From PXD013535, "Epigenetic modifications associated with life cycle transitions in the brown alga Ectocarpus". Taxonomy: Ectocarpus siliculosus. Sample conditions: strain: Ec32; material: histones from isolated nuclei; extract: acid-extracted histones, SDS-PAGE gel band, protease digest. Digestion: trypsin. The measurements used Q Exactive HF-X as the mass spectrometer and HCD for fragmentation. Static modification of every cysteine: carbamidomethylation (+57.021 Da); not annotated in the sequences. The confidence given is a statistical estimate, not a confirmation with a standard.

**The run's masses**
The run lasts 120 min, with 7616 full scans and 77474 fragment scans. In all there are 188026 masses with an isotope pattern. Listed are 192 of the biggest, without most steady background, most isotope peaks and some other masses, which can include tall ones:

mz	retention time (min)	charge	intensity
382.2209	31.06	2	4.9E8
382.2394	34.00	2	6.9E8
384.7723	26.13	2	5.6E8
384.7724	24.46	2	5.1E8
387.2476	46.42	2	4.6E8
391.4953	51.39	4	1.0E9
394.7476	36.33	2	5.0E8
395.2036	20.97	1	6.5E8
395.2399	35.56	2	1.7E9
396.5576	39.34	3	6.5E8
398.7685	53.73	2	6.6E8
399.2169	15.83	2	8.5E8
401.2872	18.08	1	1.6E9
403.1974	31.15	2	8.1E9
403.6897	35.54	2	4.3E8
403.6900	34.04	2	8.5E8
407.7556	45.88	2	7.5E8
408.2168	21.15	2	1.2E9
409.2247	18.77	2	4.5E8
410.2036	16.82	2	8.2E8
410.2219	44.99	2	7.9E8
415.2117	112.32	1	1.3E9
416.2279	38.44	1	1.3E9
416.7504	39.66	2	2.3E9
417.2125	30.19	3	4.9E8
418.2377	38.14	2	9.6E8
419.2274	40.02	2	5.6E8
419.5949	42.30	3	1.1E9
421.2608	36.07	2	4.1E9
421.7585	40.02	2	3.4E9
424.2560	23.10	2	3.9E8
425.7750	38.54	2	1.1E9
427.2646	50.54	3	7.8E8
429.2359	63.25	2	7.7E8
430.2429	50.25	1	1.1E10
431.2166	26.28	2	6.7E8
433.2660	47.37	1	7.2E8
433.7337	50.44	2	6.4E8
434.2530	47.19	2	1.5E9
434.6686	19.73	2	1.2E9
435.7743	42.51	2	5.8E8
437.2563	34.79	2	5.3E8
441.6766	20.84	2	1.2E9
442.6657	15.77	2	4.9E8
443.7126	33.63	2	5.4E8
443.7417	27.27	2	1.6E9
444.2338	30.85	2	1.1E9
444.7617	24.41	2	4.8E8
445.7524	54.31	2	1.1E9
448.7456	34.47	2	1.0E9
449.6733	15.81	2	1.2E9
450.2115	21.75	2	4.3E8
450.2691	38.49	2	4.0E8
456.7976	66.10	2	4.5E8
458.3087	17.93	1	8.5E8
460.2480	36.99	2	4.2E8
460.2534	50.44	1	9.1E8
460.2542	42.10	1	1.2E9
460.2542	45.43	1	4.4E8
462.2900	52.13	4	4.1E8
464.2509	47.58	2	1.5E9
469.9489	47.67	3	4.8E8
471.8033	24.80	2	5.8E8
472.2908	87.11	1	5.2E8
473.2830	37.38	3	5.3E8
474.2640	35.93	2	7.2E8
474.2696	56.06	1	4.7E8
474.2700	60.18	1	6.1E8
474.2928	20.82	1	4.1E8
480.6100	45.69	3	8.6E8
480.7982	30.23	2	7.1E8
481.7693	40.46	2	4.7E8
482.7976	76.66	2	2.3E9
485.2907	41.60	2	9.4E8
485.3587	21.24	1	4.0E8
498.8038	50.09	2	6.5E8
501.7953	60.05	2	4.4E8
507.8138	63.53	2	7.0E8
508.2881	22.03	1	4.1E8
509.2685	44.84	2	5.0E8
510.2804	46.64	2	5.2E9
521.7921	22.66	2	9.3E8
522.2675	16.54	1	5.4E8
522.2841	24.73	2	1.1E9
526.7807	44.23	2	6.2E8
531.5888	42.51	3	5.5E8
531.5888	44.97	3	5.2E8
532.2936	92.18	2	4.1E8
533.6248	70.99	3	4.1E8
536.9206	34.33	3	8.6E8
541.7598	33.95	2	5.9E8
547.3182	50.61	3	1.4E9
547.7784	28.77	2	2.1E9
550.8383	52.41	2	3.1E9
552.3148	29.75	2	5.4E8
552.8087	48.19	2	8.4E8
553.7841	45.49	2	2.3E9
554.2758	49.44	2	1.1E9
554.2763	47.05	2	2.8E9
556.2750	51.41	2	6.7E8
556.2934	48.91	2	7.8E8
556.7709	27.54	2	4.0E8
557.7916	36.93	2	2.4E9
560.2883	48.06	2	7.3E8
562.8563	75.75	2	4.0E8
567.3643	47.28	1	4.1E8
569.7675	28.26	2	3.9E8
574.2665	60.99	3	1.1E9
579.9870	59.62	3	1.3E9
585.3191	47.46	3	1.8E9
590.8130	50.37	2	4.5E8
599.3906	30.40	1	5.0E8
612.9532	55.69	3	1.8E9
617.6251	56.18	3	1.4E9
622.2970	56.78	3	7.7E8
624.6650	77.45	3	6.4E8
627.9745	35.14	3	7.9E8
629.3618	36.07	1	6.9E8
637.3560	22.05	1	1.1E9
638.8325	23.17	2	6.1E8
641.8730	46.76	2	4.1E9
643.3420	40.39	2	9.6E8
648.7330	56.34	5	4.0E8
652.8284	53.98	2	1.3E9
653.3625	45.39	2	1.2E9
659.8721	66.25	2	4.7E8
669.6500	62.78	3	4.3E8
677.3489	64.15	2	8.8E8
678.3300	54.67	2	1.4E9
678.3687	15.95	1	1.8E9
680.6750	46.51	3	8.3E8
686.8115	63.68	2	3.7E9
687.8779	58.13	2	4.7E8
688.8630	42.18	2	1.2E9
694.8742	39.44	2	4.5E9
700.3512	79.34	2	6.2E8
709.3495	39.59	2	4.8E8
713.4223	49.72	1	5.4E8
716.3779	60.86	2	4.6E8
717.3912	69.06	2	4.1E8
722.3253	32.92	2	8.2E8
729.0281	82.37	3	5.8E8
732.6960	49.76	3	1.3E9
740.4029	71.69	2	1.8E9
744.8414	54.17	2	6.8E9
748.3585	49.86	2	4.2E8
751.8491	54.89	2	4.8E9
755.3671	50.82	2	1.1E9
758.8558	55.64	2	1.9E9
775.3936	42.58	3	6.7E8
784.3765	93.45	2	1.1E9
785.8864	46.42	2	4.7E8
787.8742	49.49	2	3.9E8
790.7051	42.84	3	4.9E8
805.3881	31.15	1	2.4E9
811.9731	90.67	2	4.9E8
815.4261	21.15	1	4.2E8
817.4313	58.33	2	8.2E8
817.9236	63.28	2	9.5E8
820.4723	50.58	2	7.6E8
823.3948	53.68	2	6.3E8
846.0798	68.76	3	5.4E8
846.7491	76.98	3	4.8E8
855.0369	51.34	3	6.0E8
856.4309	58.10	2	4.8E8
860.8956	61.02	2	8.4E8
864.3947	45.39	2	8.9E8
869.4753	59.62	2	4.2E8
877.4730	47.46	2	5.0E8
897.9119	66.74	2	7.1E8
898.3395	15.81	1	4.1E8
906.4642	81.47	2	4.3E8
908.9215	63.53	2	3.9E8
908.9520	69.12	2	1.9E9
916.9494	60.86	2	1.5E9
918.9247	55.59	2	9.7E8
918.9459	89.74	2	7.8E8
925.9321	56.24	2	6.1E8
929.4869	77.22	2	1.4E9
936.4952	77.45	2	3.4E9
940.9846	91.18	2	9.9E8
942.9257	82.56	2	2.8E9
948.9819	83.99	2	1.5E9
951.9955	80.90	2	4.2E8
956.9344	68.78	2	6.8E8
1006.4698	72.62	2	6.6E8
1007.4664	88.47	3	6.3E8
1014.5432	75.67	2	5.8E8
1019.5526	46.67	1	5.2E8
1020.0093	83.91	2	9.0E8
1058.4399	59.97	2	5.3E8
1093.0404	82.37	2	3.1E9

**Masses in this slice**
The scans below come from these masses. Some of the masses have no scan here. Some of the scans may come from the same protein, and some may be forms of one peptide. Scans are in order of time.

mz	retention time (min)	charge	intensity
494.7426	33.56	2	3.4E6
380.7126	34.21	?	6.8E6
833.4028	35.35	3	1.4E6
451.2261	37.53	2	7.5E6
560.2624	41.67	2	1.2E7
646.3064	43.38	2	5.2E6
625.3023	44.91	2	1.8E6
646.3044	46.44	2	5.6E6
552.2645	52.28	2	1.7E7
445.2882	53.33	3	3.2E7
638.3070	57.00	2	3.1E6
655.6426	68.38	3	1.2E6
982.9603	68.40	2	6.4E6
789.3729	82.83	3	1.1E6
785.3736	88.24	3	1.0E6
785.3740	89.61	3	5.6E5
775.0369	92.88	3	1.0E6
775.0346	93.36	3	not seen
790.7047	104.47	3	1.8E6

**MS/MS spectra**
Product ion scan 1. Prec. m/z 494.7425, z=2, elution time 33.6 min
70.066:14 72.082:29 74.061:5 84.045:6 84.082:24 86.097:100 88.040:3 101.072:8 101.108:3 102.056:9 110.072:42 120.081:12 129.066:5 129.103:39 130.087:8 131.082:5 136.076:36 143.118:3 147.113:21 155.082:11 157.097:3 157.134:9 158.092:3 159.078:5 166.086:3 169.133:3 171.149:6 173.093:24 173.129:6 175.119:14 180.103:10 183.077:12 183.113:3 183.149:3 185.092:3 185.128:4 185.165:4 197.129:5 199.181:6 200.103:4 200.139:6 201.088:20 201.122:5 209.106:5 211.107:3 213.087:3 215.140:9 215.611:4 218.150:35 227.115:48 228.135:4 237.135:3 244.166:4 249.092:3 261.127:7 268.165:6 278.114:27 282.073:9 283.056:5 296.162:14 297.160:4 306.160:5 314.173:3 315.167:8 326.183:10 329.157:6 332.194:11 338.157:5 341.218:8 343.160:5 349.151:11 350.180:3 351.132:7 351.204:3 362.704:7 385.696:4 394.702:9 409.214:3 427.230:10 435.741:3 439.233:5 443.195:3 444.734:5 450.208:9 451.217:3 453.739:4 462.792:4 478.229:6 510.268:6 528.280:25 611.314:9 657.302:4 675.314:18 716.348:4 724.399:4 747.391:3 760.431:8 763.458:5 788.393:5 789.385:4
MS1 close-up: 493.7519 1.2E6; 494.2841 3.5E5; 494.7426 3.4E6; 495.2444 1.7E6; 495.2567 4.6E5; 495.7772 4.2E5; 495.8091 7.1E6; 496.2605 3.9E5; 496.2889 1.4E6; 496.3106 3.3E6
Plausible peptides:
1. EALM[+15.9949]TTVHA, near certain
Peak assignments: 72.082: immonium V; 74.061: immonium T; 84.045: immonium E-18; 86.097: immonium L/I; 102.056: a1; 110.072: immonium H; 157.134: internal AL-28; 173.093: a2; 173.129: internal TV-28; 183.077: b2-18; 183.113: internal TV-18; 185.128: internal AL; 201.088: b2; 201.122: internal TV; 209.106: y2-18; 227.115: y2; 237.135: internal VH; 249.092: internal M[+15.9949]T; 261.127: internal LM[+15.9949]; 296.162: b3-18; 306.160: y6-64^2; 314.173: b3; 326.183: y3; 329.157: y6-18^2; 338.157: y6^2; 362.704: y7-64^2; 385.696: y7-18^2; 394.702: y7^2; 427.230: y4; 439.233: internal TTVH; 443.195: b4-18; 510.268: y5-18; 528.280: y5; 611.314: y6-64; 657.302: y6-18; 675.314: y6; 724.399: y7-64; 788.393: y7

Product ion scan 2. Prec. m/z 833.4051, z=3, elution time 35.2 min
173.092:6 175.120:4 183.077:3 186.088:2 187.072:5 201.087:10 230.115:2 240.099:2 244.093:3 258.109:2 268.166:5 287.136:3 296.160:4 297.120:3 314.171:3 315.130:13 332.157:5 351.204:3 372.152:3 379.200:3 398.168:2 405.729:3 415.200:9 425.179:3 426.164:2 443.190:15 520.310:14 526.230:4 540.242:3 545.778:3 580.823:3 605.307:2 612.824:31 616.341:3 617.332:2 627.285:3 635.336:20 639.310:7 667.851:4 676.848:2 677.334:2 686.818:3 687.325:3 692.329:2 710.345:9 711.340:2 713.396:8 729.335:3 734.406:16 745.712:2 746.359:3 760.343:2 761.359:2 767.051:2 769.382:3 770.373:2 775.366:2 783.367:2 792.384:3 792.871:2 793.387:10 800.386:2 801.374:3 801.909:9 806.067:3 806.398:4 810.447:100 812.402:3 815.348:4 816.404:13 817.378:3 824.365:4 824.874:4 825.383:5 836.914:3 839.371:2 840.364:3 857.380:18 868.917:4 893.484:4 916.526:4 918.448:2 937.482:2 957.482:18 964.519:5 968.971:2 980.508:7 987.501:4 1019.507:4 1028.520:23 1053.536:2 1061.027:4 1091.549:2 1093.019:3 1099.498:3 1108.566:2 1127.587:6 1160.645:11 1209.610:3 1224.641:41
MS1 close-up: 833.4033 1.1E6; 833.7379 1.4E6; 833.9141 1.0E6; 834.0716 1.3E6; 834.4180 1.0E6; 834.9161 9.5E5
Plausible peptides:
1. EALM[+31.9898]TTVHAMTATQM[+15.9949]VVDGTSKK, long shot
Peak assignments: 173.092: a2; 183.077: b2-18; 201.087: b2; 296.160: b3-18; 314.171: b3; 520.310: y5; 545.778: y10-18^2; 605.307: y11^2; 635.336: y6; 686.818: b13-18^2; 687.325: b13-18^2 13C; 734.406: y7; 824.365: b15-18^2; 824.874: b15-18^2 13C; 825.383: b15-18^2 13C2; 980.508: y9; 1061.027: y20-64^2; 1091.549: y10-17; 1093.019: y20^2; 1099.498: b10-18; 1108.566: y10; 1209.610: y11

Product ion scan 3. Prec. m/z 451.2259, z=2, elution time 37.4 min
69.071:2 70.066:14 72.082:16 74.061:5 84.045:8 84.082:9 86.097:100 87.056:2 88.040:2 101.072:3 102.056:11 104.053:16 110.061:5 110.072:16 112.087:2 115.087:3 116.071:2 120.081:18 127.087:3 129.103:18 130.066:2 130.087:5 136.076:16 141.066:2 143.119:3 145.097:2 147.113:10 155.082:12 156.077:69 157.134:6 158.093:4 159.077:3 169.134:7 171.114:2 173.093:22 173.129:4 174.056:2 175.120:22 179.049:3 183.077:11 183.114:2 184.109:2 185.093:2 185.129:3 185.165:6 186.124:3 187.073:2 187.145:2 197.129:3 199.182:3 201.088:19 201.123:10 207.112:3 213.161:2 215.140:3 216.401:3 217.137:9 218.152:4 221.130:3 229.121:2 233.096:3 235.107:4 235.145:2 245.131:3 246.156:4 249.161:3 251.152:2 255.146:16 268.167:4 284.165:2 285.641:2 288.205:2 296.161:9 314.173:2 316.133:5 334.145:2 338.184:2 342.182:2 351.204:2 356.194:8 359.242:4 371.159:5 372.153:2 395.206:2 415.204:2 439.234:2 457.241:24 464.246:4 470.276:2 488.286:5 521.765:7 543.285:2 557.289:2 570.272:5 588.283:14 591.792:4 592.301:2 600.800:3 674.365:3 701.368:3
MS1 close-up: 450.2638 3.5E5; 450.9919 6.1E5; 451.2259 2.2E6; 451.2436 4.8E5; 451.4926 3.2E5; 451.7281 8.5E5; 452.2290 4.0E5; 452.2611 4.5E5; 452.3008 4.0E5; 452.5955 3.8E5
Against scan 1, this peptide measures about 87.03 Da lighter. The peaks in common include that scan's b2 and b3. Moved by the same mass: that scan's y6 to 588.283 (y5 here), y7 to 701.368 (y6 here).
Plausible peptides:
1. EALMTTVH, near certain
Peak assignments: 72.082: immonium V; 74.061: immonium T; 84.045: immonium E-18; 86.097: immonium L/I; 102.056: a1; 104.053: immonium M; 110.072: immonium H; 156.077: y1; 157.134: internal AL-28; 173.093: a2; 173.129: internal TV-28; 183.077: b2-18; 183.114: internal TV-18; 185.129: internal AL; 201.088: b2; 201.123: internal TV; 217.137: internal LM-28; 233.096: internal MT; 245.131: internal LM; 255.146: y2; 285.641: y5-18^2; 296.161: b3-18; 314.173: b3; 316.133: internal MTT-18; 334.145: internal MTT; 338.184: y3-18; 342.182: y6-18^2; 356.194: y3; 439.234: y4-18; 457.241: y4; 570.272: y5-18; 588.283: y5; 701.368: y6

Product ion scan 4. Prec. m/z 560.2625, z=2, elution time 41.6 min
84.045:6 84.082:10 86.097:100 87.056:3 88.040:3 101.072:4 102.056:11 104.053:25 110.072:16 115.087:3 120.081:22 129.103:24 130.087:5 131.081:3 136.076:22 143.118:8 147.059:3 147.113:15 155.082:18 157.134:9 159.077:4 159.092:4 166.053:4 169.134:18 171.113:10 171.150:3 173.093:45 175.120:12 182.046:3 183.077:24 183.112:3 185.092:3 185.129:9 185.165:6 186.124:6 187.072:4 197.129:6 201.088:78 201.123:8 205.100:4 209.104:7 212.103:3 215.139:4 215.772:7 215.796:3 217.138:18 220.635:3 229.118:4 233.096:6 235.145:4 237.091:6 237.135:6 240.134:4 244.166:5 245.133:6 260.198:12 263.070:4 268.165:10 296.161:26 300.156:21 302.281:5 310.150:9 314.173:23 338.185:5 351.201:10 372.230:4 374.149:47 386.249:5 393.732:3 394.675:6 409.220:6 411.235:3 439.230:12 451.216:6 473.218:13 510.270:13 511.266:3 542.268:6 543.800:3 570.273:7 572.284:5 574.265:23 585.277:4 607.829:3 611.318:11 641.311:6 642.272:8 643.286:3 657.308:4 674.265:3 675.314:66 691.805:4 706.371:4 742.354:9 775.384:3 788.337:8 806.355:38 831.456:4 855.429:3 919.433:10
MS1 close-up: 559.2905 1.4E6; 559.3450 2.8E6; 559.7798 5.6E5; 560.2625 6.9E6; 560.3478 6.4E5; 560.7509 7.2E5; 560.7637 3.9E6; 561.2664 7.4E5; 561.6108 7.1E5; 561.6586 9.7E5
Against scan 1, the neutral mass is about 131.04 Da heavier. Recurring here: that scan's b2 and b3. Shifted by that mass: that scan's y6 to 806.355 (y7 here), y7 to 919.433 (y8 here).
Plausible peptides:
1. EALMTTVHAM[+15.9949], near certain
Peak assignments: 84.045: immonium E-18; 86.097: immonium L/I; 102.056: a1; 104.053: immonium M; 110.072: immonium H; 157.134: internal AL-28; 166.053: y1; 173.093: a2; 183.077: b2-18; 183.112: internal TV-18; 185.129: internal AL; 201.088: b2; 201.123: internal TV; 205.100: internal MT-28; 209.104: internal HA; 217.138: internal LM-28; 233.096: internal MT; 237.091: y2; 237.135: internal VH; 245.133: internal LM; 296.161: b3-18; 310.150: y3-64; 314.173: b3; 338.185: internal TVH; 374.149: y3; 394.675: y7-18^2; 409.220: y4-64; 439.230: internal TTVH; 451.216: y8-18^2; 473.218: y4; 510.270: y5-64; 574.265: y5; 611.318: y6-64; 657.308: y6-18; 675.314: y6; 742.354: y7-64; 788.337: y7-18; 806.355: y7; 919.433: y8

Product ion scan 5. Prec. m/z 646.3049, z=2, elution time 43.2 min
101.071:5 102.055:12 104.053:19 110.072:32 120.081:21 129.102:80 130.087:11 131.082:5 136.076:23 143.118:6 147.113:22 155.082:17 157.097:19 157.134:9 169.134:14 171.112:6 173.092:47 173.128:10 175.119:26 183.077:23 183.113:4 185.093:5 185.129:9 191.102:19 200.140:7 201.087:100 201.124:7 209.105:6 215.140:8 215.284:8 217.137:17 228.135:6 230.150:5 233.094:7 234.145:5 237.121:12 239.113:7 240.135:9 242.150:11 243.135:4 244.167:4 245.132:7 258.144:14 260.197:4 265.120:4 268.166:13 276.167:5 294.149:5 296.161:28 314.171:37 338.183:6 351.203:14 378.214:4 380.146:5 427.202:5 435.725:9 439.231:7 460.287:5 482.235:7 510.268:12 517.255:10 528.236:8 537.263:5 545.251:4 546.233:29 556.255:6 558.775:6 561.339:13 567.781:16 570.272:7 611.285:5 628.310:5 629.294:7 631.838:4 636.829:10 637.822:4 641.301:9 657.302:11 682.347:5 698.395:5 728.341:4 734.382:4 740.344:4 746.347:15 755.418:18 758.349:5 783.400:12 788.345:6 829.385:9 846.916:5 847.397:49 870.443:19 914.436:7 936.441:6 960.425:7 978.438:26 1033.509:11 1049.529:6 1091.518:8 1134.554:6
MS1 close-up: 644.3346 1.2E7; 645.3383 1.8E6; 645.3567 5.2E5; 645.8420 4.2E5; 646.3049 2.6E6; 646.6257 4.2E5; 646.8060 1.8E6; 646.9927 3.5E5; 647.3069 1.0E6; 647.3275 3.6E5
Against scan 4, the neutral mass is about 172.08 Da heavier. The peaks in common include that scan's b2 and b3. Shifted by that mass: that scan's y3 to 546.233 (y5 here), y5 to 746.347 (y7 here), y6 to 847.397 (y8 here), y7 to 978.438 (y9 here), y8 to 1091.518 (y10 here).
Plausible peptides:
1. EALMTTVHAM[+15.9949]TA, very likely
2. EALMTTVH[+15.9949]AMTA, long shot
Peak assignments (first sequence): 102.055: a1; 104.053: immonium M; 110.072: immonium H; 173.092: a2; 183.077: b2-18; 191.102: y2; 201.087: b2; 296.161: b3-18; 314.171: b3; 338.183: internal TVH; 427.202: b4-18; 439.231: internal TTVH; 482.235: y5-64; 537.263: y10-18^2; 546.233: y5; 629.294: b6-18; 682.347: y7-64; 728.341: y7-18; 746.347: y7; 783.400: y8-64; 829.385: y8-18; 847.397: y8; 914.436: y9-64; 960.425: y9-18; 978.438: y9; 1091.518: y10

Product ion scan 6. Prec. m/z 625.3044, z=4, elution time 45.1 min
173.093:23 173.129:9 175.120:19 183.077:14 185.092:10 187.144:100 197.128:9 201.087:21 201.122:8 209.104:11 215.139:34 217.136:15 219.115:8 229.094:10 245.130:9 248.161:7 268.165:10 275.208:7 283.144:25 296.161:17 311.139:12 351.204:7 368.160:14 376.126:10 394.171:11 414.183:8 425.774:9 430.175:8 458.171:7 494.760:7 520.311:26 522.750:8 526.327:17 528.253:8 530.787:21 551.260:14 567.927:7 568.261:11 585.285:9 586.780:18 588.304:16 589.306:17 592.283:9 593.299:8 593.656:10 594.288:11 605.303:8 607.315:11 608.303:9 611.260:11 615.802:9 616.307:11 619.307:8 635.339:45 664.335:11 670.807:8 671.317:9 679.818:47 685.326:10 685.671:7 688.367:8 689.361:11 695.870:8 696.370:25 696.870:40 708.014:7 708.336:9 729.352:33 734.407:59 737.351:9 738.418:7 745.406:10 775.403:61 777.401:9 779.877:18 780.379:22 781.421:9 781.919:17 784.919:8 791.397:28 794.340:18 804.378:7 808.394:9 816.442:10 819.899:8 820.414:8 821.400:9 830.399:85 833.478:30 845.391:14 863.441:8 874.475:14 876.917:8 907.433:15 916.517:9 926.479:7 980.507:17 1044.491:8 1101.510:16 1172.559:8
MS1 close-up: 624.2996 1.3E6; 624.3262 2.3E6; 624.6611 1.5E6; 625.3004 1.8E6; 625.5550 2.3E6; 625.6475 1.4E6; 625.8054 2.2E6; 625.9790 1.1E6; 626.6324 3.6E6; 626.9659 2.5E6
Plausible peptides:
1. EALMTTVHAM[+31.9898]TATQM[+15.9949]VVDGTSKK, very likely
Peak assignments: 173.093: a2; 183.077: b2-18; 201.087: b2; 275.208: y2; 296.161: b3-18; 520.311: y5; 528.253: b5-18; 605.303: y11^2; 635.339: y6; 685.326: y19^3; 734.407: y7; 808.394: y15^2; 816.442: y8-17; 833.478: y8; 876.917: y16^2; 916.517: y9-64; 980.507: y9

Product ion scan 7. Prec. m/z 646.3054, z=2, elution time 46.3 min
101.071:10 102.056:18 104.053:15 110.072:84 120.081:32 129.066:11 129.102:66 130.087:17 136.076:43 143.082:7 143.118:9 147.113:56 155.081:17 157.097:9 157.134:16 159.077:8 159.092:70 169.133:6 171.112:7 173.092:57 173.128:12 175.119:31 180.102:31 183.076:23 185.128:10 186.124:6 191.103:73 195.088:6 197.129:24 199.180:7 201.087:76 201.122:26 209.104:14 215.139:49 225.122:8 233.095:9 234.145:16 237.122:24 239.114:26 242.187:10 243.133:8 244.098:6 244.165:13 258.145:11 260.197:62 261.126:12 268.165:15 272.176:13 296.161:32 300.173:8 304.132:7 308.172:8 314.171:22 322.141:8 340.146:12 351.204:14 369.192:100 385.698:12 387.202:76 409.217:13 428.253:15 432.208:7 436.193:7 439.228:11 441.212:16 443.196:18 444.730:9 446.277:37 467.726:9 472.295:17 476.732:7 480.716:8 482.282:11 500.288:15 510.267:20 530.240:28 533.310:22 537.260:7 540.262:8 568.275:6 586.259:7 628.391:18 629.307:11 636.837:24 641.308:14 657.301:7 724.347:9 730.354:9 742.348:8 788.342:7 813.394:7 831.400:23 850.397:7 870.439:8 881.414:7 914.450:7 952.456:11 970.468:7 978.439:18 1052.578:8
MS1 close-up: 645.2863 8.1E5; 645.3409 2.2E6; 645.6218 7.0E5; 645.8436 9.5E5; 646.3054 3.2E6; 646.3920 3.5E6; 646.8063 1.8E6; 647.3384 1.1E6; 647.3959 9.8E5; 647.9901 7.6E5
The same precursor as scan 5, but 3 min later. A modification may sit on another residue here, which would move the fragments between the two sites. Shared peaks include scan 5's b2, b3, y2 and y9.
Plausible peptides:
1. EALM[+15.9949]TTVHAMTA, near certain
Peak assignments: 102.056: a1; 104.053: immonium M; 110.072: immonium H; 173.092: a2; 183.076: b2-18; 191.103: y2; 201.087: b2; 296.161: b3-18; 304.132: y3-18; 308.172: internal VHA; 314.171: b3; 322.141: y3; 340.146: internal HAM; 409.217: internal TVHA; 439.228: internal TTVH; 441.212: b8-18^2; 443.196: b4-18; 476.732: b9-18^2; 480.716: y9-18^2; 530.240: y5; 537.260: y10-18^2; 629.307: y6; 730.354: y7; 813.394: y8-18; 831.400: y8; 881.414: b8-18; 952.456: b9-18; 970.468: b9; 978.439: y9

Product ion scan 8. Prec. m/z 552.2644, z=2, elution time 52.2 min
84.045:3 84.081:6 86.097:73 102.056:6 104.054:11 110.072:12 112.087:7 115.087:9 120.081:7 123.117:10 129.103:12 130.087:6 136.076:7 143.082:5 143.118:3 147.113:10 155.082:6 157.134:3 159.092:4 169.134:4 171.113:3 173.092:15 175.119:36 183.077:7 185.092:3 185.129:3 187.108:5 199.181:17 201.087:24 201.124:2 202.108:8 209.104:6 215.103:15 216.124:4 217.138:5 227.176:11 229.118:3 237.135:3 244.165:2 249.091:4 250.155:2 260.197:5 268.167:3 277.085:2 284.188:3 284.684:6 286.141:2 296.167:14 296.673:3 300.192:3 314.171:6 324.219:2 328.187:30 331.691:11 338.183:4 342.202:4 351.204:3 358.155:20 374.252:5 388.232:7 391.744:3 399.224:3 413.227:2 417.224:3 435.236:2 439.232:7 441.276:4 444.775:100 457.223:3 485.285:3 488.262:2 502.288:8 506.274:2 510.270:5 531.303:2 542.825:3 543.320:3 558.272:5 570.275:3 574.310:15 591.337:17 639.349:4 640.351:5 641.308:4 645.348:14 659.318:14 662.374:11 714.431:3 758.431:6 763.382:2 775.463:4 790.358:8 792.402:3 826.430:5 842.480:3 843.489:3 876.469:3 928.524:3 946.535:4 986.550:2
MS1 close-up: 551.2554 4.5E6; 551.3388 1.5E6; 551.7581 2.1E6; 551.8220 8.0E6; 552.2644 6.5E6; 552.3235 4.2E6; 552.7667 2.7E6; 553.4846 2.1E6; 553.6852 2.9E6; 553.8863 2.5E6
Compared with scan 4, this peptide measures about 16.00 Da lighter. The peaks in common include scan 4's b2 and b3. Moved by the same mass: scan 4's y3 to 358.155, y4 to 457.223, y5 to 558.272, y6 to 659.318, y7 to 790.358.
Plausible peptides:
1. EALMTTVHAM, very likely
Peak assignments: 84.045: immonium E-18; 86.097: immonium L/I; 102.056: a1; 104.054: immonium M; 110.072: immonium H; 173.092: a2; 183.077: b2-18; 201.087: b2; 314.171: b3; 338.183: internal TVH; 358.155: y3; 439.232: internal TTVH; 457.223: y4; 558.272: y5; 641.308: y6-18; 659.318: y6; 790.358: y7

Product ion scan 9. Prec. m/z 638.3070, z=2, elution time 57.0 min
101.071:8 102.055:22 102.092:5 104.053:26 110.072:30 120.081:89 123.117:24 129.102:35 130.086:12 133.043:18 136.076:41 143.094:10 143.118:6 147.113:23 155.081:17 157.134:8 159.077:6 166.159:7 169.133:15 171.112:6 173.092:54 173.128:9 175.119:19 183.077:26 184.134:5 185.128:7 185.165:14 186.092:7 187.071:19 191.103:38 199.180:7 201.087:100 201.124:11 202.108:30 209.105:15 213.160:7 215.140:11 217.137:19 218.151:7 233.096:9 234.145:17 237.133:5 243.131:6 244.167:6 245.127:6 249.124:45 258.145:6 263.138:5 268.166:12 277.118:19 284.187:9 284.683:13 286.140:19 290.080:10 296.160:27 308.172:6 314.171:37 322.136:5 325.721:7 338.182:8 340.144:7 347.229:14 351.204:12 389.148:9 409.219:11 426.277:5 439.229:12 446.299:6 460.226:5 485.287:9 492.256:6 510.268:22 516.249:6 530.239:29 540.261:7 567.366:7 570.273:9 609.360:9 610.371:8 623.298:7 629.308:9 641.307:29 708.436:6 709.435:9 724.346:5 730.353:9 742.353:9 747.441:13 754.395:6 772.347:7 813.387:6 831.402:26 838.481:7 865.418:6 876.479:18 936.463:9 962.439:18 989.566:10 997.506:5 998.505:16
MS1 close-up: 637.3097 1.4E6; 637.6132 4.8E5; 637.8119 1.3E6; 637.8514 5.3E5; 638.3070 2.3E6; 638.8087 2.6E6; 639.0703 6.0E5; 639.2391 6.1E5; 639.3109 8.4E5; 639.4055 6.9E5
Against scan 5, the neutral mass is about 16.00 Da lighter. The peaks in common include scan 5's b2, b3 and y2. Moved by the same mass: scan 5's y5 to 530.239, y7 to 730.353, y8 to 831.402, y9 to 962.439.
Plausible peptides:
1. EALMTTVHAMTA, near certain
Peak assignments: 102.055: a1; 104.053: immonium M; 110.072: immonium H; 173.092: a2; 183.077: b2-18; 191.103: y2; 201.087: b2; 296.160: b3-18; 308.172: internal VHA; 314.171: b3; 338.182: internal TVH; 340.144: internal HAM; 409.219: internal TVHA; 439.229: internal TTVH; 530.239: y5; 629.308: y6; 730.353: y7; 813.387: y8-18; 831.402: y8; 865.418: b8-18; 936.463: b9-18; 962.439: y9

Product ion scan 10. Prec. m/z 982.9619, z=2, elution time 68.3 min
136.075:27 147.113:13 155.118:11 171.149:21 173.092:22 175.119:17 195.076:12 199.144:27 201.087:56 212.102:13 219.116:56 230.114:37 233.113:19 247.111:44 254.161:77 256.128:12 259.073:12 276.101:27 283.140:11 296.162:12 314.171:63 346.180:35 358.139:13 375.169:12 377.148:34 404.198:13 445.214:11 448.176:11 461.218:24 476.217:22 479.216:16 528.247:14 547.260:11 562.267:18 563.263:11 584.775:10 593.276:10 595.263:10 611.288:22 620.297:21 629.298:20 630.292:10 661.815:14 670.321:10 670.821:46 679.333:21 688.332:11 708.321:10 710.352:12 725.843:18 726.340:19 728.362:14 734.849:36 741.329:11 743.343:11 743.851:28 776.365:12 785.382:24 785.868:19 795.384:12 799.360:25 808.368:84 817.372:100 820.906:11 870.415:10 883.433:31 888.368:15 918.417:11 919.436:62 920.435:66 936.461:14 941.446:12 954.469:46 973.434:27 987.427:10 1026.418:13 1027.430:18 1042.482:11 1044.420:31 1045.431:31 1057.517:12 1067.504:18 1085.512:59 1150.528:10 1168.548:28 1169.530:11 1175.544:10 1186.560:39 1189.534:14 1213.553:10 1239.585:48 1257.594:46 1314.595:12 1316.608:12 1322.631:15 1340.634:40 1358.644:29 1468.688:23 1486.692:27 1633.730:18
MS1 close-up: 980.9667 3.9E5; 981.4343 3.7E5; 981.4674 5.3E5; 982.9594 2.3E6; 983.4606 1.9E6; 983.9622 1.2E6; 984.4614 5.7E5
Plausible peptides:
1. EALMTTVHAMTATQM[+15.9949]VVD, near certain
Peak assignments: 171.149: internal VV-28; 173.092: a2; 199.144: internal VV; 201.087: b2; 212.102: internal TQ-18; 219.116: internal M[+15.9949]V-28; 230.114: internal TQ; 233.113: y2; 247.111: internal M[+15.9949]V; 276.101: internal QM[+15.9949]; 296.162: b3-18; 314.171: b3; 346.180: internal LMT; 375.169: internal QM[+15.9949]V; 377.148: internal TQM[+15.9949]; 445.214: b4; 476.217: internal TQM[+15.9949]V; 479.216: y4; 528.247: b5-18; 584.775: b11-18^2; 620.297: b12-18^2; 629.298: b12^2; 670.821: b13-18^2; 708.321: y6; 728.362: b7-18; 734.849: b14-18^2; 743.851: b14^2; 808.368: b15-18^2; 817.372: b15^2; 883.433: b8; 936.461: b9-18; 954.469: b9; 1057.517: a10; 1067.504: b10-18; 1085.512: b10; 1168.548: b11-18; 1186.560: b11; 1239.585: b12-18; 1257.594: b12; 1340.634: b13-18; 1358.644: b13; 1468.688: b14-18; 1486.692: b14; 1633.730: b15

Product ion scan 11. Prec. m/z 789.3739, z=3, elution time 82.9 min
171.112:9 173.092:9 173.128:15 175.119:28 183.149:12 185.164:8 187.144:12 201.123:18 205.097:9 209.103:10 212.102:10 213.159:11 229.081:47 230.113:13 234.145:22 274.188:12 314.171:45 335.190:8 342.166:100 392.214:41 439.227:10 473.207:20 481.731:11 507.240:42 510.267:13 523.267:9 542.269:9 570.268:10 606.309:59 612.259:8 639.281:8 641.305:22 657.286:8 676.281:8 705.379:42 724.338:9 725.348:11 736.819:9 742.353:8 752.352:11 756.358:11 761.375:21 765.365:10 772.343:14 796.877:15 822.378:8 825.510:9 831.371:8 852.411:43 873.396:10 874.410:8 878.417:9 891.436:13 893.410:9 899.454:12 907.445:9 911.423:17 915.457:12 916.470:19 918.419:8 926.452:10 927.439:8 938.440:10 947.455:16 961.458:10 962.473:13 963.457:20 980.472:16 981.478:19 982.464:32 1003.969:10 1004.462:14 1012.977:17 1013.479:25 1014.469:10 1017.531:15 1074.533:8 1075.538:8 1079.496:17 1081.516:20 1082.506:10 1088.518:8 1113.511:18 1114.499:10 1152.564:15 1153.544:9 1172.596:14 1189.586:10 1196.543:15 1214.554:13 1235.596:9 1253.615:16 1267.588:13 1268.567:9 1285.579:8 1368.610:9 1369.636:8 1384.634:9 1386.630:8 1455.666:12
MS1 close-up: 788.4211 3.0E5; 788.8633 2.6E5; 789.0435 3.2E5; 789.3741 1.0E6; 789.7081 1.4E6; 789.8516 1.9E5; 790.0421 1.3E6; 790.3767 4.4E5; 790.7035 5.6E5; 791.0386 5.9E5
Plausible peptides:
1. [+27.9949]-EALMTTVHAMTATQM[+15.9949]VVDGTSK, likely
Peak assignments: 173.092: internal TA; 173.128: internal TV-28; 201.123: internal TV; 209.103: internal HA; 212.102: internal TQ-18; 229.081: b2; 230.113: internal TQ; 234.145: y2; 314.171: a3; 335.190: y3; 342.166: b3; 392.214: y4; 439.227: internal TTVH; 473.207: b4; 481.731: y9-18^2; 507.240: y5; 606.309: y6; 657.286: b6-18; 705.379: y7; 756.358: b7-18; 796.877: y15^2; 831.371: b15^2; 852.411: y8; 893.410: b8-18; 911.423: b8; 915.457: y18-64^2; 916.470: y9-64; 938.440: y18-18^2; 947.455: y18^2; 962.473: y9-18; 963.457: y9-17; 980.472: y9; 981.478: y9 13C; 982.464: b9; 1003.969: y19-18^2; 1004.462: y19-17^2; 1012.977: y19^2; 1013.479: y19^2 13C; 1081.516: y10; 1113.511: b10; 1152.564: y11; 1196.543: b11-18; 1214.554: b11; 1235.596: y12-18; 1253.615: y12; 1267.588: b12-18; 1285.579: b12; 1368.610: b13-18; 1384.634: y13; 1386.630: b13; 1455.666: y14

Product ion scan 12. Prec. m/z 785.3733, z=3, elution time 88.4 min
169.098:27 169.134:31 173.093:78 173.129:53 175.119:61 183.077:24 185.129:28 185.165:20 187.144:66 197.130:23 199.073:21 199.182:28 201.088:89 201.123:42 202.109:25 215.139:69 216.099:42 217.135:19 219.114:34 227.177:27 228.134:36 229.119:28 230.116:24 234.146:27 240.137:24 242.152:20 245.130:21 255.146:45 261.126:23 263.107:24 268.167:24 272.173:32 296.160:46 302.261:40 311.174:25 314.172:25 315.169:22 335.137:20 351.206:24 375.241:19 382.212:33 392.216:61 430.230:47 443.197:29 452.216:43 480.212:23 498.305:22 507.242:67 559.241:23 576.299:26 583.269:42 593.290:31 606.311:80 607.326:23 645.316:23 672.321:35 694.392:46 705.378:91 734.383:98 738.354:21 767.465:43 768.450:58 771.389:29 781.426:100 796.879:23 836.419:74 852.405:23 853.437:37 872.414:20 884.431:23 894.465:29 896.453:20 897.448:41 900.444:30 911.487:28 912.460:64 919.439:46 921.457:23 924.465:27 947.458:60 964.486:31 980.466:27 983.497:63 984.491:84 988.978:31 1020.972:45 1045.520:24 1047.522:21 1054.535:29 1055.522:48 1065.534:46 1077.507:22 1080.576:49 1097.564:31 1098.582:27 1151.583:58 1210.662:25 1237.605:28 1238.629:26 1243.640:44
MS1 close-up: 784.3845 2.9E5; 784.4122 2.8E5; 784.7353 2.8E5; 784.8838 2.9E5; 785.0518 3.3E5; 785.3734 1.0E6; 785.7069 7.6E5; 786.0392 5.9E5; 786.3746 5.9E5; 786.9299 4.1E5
Compared with scan 1, this peptide measures about 1365.63 Da heavier. Shared peaks include that scan's b2 and b3. Shifted by that mass, divided by the ion's charge: that scan's y6^2 to 1020.972 (y19^2 here), y7^2 to 1077.507 (y20^2 here).
Plausible peptides:
1. EALM[+15.9949]TTVHAM[+15.9949]TATQMVVDGTSK, likely
Peak assignments: 173.093: a2; 183.077: b2-18; 201.088: b2; 234.146: y2; 296.160: b3-18; 314.172: b3; 392.216: y4; 443.197: b4-18; 507.242: y5; 606.311: y6; 705.378: y7; 796.879: y15^2; 836.419: y8; 947.458: y18^2; 964.486: y9; 988.978: y19-64^2; 1020.972: y19^2; 1045.520: y20-64^2; 1047.522: y10-18; 1065.534: y10; 1077.507: y20^2; 1237.605: y12

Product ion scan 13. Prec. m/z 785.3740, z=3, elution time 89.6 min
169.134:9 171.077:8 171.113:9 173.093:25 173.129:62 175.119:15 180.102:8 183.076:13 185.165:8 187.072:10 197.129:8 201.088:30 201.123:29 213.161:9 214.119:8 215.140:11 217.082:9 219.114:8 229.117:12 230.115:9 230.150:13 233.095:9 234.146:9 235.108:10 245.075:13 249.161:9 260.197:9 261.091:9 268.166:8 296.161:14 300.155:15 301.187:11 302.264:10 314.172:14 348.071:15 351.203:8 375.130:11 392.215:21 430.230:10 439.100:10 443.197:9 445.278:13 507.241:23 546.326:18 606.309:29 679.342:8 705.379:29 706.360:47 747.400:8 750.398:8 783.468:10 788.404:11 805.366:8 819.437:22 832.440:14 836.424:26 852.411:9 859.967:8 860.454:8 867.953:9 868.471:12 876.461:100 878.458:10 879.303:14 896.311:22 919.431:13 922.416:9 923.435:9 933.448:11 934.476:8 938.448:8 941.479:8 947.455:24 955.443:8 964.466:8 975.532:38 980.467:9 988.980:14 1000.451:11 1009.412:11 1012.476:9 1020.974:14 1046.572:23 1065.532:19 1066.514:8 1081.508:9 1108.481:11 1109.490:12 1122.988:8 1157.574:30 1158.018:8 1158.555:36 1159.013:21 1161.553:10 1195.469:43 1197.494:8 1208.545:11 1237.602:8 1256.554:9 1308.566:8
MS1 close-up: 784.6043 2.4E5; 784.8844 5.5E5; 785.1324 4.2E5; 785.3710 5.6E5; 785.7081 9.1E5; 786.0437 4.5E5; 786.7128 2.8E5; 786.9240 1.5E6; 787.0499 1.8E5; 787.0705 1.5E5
Compared with scan 1, this peptide measures about 1365.63 Da heavier. Shared peaks include scan 1's b2 and b3. Shifted by that mass, divided by the ion's charge: that scan's y6^2 to 1020.974 (y19^2 here).
Plausible peptides:
1. EALM[+15.9949]TTVHAM[+15.9949]TATQMVVDGTSK, likely
Peak assignments: 173.093: a2; 183.076: b2-18; 201.088: b2; 234.146: y2; 296.161: b3-18; 314.172: b3; 392.215: y4; 443.197: b4-18; 507.241: y5; 606.309: y6; 705.379: y7; 836.424: y8; 938.448: y18-18^2; 947.455: y18^2; 964.466: y9; 988.980: y19-64^2; 1012.476: y19-17^2; 1020.974: y19^2; 1065.532: y10; 1237.602: y12

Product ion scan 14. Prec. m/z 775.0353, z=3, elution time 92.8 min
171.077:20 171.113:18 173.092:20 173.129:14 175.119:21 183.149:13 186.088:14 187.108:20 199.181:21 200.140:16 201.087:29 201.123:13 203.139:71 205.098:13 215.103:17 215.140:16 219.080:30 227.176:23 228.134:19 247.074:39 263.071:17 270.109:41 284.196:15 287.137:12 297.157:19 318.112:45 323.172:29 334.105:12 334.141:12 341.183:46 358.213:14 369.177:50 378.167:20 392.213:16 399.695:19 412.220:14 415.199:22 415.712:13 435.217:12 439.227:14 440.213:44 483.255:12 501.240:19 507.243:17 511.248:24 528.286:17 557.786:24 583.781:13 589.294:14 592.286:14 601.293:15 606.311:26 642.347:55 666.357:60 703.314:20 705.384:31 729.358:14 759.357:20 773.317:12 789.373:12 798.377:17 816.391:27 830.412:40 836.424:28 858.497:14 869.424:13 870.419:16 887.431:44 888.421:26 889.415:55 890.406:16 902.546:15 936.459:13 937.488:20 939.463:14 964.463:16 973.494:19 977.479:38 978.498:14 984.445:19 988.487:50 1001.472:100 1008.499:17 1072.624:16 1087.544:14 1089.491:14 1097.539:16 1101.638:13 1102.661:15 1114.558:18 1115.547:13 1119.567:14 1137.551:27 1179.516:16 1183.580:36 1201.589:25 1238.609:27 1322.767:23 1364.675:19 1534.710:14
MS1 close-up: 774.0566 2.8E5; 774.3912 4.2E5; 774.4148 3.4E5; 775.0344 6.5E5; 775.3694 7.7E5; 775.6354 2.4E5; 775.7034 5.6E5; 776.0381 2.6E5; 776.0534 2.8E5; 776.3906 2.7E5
Plausible peptides:
1. EALMTTVHAMTATQ[+0.9840]MVVDGTSK, very likely
Peak assignments: 173.092: a2; 201.087: b2; 392.213: y4; 507.243: y5; 589.294: y6-17; 606.311: y6; 705.384: y7; 789.373: y15^2; 836.424: y8; 936.459: b9-18; 1097.539: y21^2; 1137.551: y11; 1238.609: y12

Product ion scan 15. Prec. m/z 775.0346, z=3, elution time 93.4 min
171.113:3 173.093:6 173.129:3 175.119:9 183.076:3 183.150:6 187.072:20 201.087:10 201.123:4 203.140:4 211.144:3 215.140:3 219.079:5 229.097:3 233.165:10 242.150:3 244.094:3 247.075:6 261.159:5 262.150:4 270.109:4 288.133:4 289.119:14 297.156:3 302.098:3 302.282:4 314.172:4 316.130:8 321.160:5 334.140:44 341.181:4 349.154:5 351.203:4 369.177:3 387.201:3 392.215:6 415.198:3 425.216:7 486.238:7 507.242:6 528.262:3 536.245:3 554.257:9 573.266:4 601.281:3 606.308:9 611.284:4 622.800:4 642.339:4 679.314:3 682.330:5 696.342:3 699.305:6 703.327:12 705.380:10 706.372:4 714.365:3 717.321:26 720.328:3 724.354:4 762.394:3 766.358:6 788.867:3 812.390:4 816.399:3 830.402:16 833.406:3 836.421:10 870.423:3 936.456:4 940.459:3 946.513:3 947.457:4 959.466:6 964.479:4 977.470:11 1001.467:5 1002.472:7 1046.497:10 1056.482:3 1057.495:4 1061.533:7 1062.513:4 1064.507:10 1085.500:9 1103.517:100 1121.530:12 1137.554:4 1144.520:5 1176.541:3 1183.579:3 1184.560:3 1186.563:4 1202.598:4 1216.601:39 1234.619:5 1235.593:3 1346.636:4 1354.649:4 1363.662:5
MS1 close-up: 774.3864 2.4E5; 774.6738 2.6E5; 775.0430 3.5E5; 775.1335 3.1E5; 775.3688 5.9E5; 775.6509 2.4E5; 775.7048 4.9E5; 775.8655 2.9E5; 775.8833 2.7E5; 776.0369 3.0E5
Plausible peptides:
1. EALMTTVHAMTATQMVVDGTSK isolated at M+1, toss-up
2. EALMTTVHAMTATQ[+0.9840]MVVDGTSK, long shot
Peak assignments (first sequence): 173.093: a2; 183.076: b2-18; 201.087: b2; 314.172: b3; 392.215: y4; 507.242: y5; 606.308: y6; 705.380: y7; 836.421: y8; 936.456: b9-18; 947.457: y9-17; 964.479: y9; 1061.533: y20^2; 1186.563: b11

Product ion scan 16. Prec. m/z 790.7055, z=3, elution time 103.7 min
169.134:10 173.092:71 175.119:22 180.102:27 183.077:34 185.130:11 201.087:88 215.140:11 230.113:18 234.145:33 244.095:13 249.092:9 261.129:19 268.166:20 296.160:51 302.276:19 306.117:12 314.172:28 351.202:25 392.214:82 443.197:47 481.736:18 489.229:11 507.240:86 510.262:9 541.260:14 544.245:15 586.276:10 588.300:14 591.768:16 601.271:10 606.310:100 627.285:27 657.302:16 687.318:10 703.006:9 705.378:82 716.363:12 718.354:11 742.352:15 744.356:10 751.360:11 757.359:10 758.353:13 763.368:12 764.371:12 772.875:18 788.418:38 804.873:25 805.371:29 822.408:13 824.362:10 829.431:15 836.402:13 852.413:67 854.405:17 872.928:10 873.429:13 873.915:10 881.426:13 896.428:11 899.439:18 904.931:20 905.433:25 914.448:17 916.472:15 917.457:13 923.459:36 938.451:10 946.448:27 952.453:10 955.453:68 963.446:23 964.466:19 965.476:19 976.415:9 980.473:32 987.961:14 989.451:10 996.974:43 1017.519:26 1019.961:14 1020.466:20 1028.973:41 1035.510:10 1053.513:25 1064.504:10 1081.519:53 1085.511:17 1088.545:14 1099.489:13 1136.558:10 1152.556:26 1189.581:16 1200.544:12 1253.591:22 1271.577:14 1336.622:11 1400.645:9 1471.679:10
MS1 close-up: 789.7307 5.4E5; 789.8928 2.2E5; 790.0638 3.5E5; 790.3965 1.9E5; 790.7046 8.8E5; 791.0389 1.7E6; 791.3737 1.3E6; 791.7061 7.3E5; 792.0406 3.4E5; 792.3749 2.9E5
Against scan 6, the neutral mass is about 128.09 Da lighter. The peaks in common include that scan's b2. Moved by the same mass: that scan's y5 to 392.214 (y4 here), y6 to 507.240 (y5 here), y7 to 606.310 (y6 here), y8 to 705.378 (y7 here).
Plausible peptides:
1. EALM[+15.9949]TTVHAM[+31.9898]TATQMVVDGTSK, likely
2. EALMTTVHAM[+31.9898]TATQM[+15.9949]VVDGTSK, long shot
3. EALM[+15.9949]TTVHAMTATQM[+31.9898]VVDGTSK, long shot
Peak assignments (first sequence): 173.092: a2; 183.077: b2-18; 185.130: internal AL; 201.087: b2; 230.113: internal TQ; 234.145: y2; 249.092: internal M[+15.9949]T; 261.129: internal LM[+15.9949]; 296.160: b3-18; 314.172: b3; 392.214: y4; 443.197: b4-18; 489.229: y5-18; 507.240: y5; 544.245: b5-18; 588.300: y6-18; 606.310: y6; 705.378: y7; 744.356: b7-18; 804.873: y15^2; 805.371: y15^2 13C; 824.362: b15-18^2; 854.405: y16^2; 881.426: b8-18; 904.931: y17^2; 905.433: y17^2 13C; 952.453: b9-18; 955.453: y18^2; 996.974: y19-64^2; 1019.961: y19-18^2; 1020.466: y19-17^2; 1028.973: y19^2; 1053.513: y20-64^2; 1085.511: y20^2; 1136.558: y11; 1400.645: y13; 1471.679: y14

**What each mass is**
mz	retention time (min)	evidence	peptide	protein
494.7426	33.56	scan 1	EALM[+15.9949]TTVHA	GAP
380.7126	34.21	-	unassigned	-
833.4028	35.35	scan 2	EALM[+31.9898]TTVHAMTATQM[+15.9949]VVDGTSKK (only a guess)	GAP, if the peptide is right
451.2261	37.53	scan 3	EALMTTVH	GAP
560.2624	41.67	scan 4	EALMTTVHAM[+15.9949]	GAP
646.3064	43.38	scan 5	EALMTTVHAM[+15.9949]TA (site uncertain)	GAP
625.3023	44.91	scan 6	EALMTTVHAM[+31.9898]TATQM[+15.9949]VVDGTSKK	GAP
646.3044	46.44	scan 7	EALM[+15.9949]TTVHAMTA	GAP
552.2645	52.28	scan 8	EALMTTVHAM	GAP
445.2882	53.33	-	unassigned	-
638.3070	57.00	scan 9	EALMTTVHAMTA	GAP
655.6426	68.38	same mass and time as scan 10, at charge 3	EALMTTVHAMTATQM[+15.9949]VVD	GAP
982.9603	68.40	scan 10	EALMTTVHAMTATQM[+15.9949]VVD	GAP
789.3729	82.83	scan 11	[+27.9949]-EALMTTVHAMTATQM[+15.9949]VVDGTSK (uncertain)	GAP, if the peptide is right
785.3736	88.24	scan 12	EALM[+15.9949]TTVHAM[+15.9949]TATQMVVDGTSK (uncertain)	GAP, if the peptide is right
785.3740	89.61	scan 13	EALM[+15.9949]TTVHAM[+15.9949]TATQMVVDGTSK (uncertain)	GAP, if the peptide is right
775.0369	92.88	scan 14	EALMTTVHAMTATQ[+0.9840]MVVDGTSK	GAP
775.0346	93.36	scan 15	EALMTTVHAMTATQMVVDGTSK isolated at M+1 (uncertain)	GAP, if the peptide is right
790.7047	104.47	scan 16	EALM[+15.9949]TTVHAM[+31.9898]TATQMVVDGTSK (site uncertain)	GAP

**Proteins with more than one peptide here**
- Scans 1, 3, 4, 5, 6, 7, 8, 9, 10, 14 and 16: 7 peptides of Glyceraldehyde-3-phosphate dehydrogenase (GAP, D7FSU9). These scans cover residues 214-236 of its 385 residues. Scans 2, 11, 12, 13 and 15 may belong here too.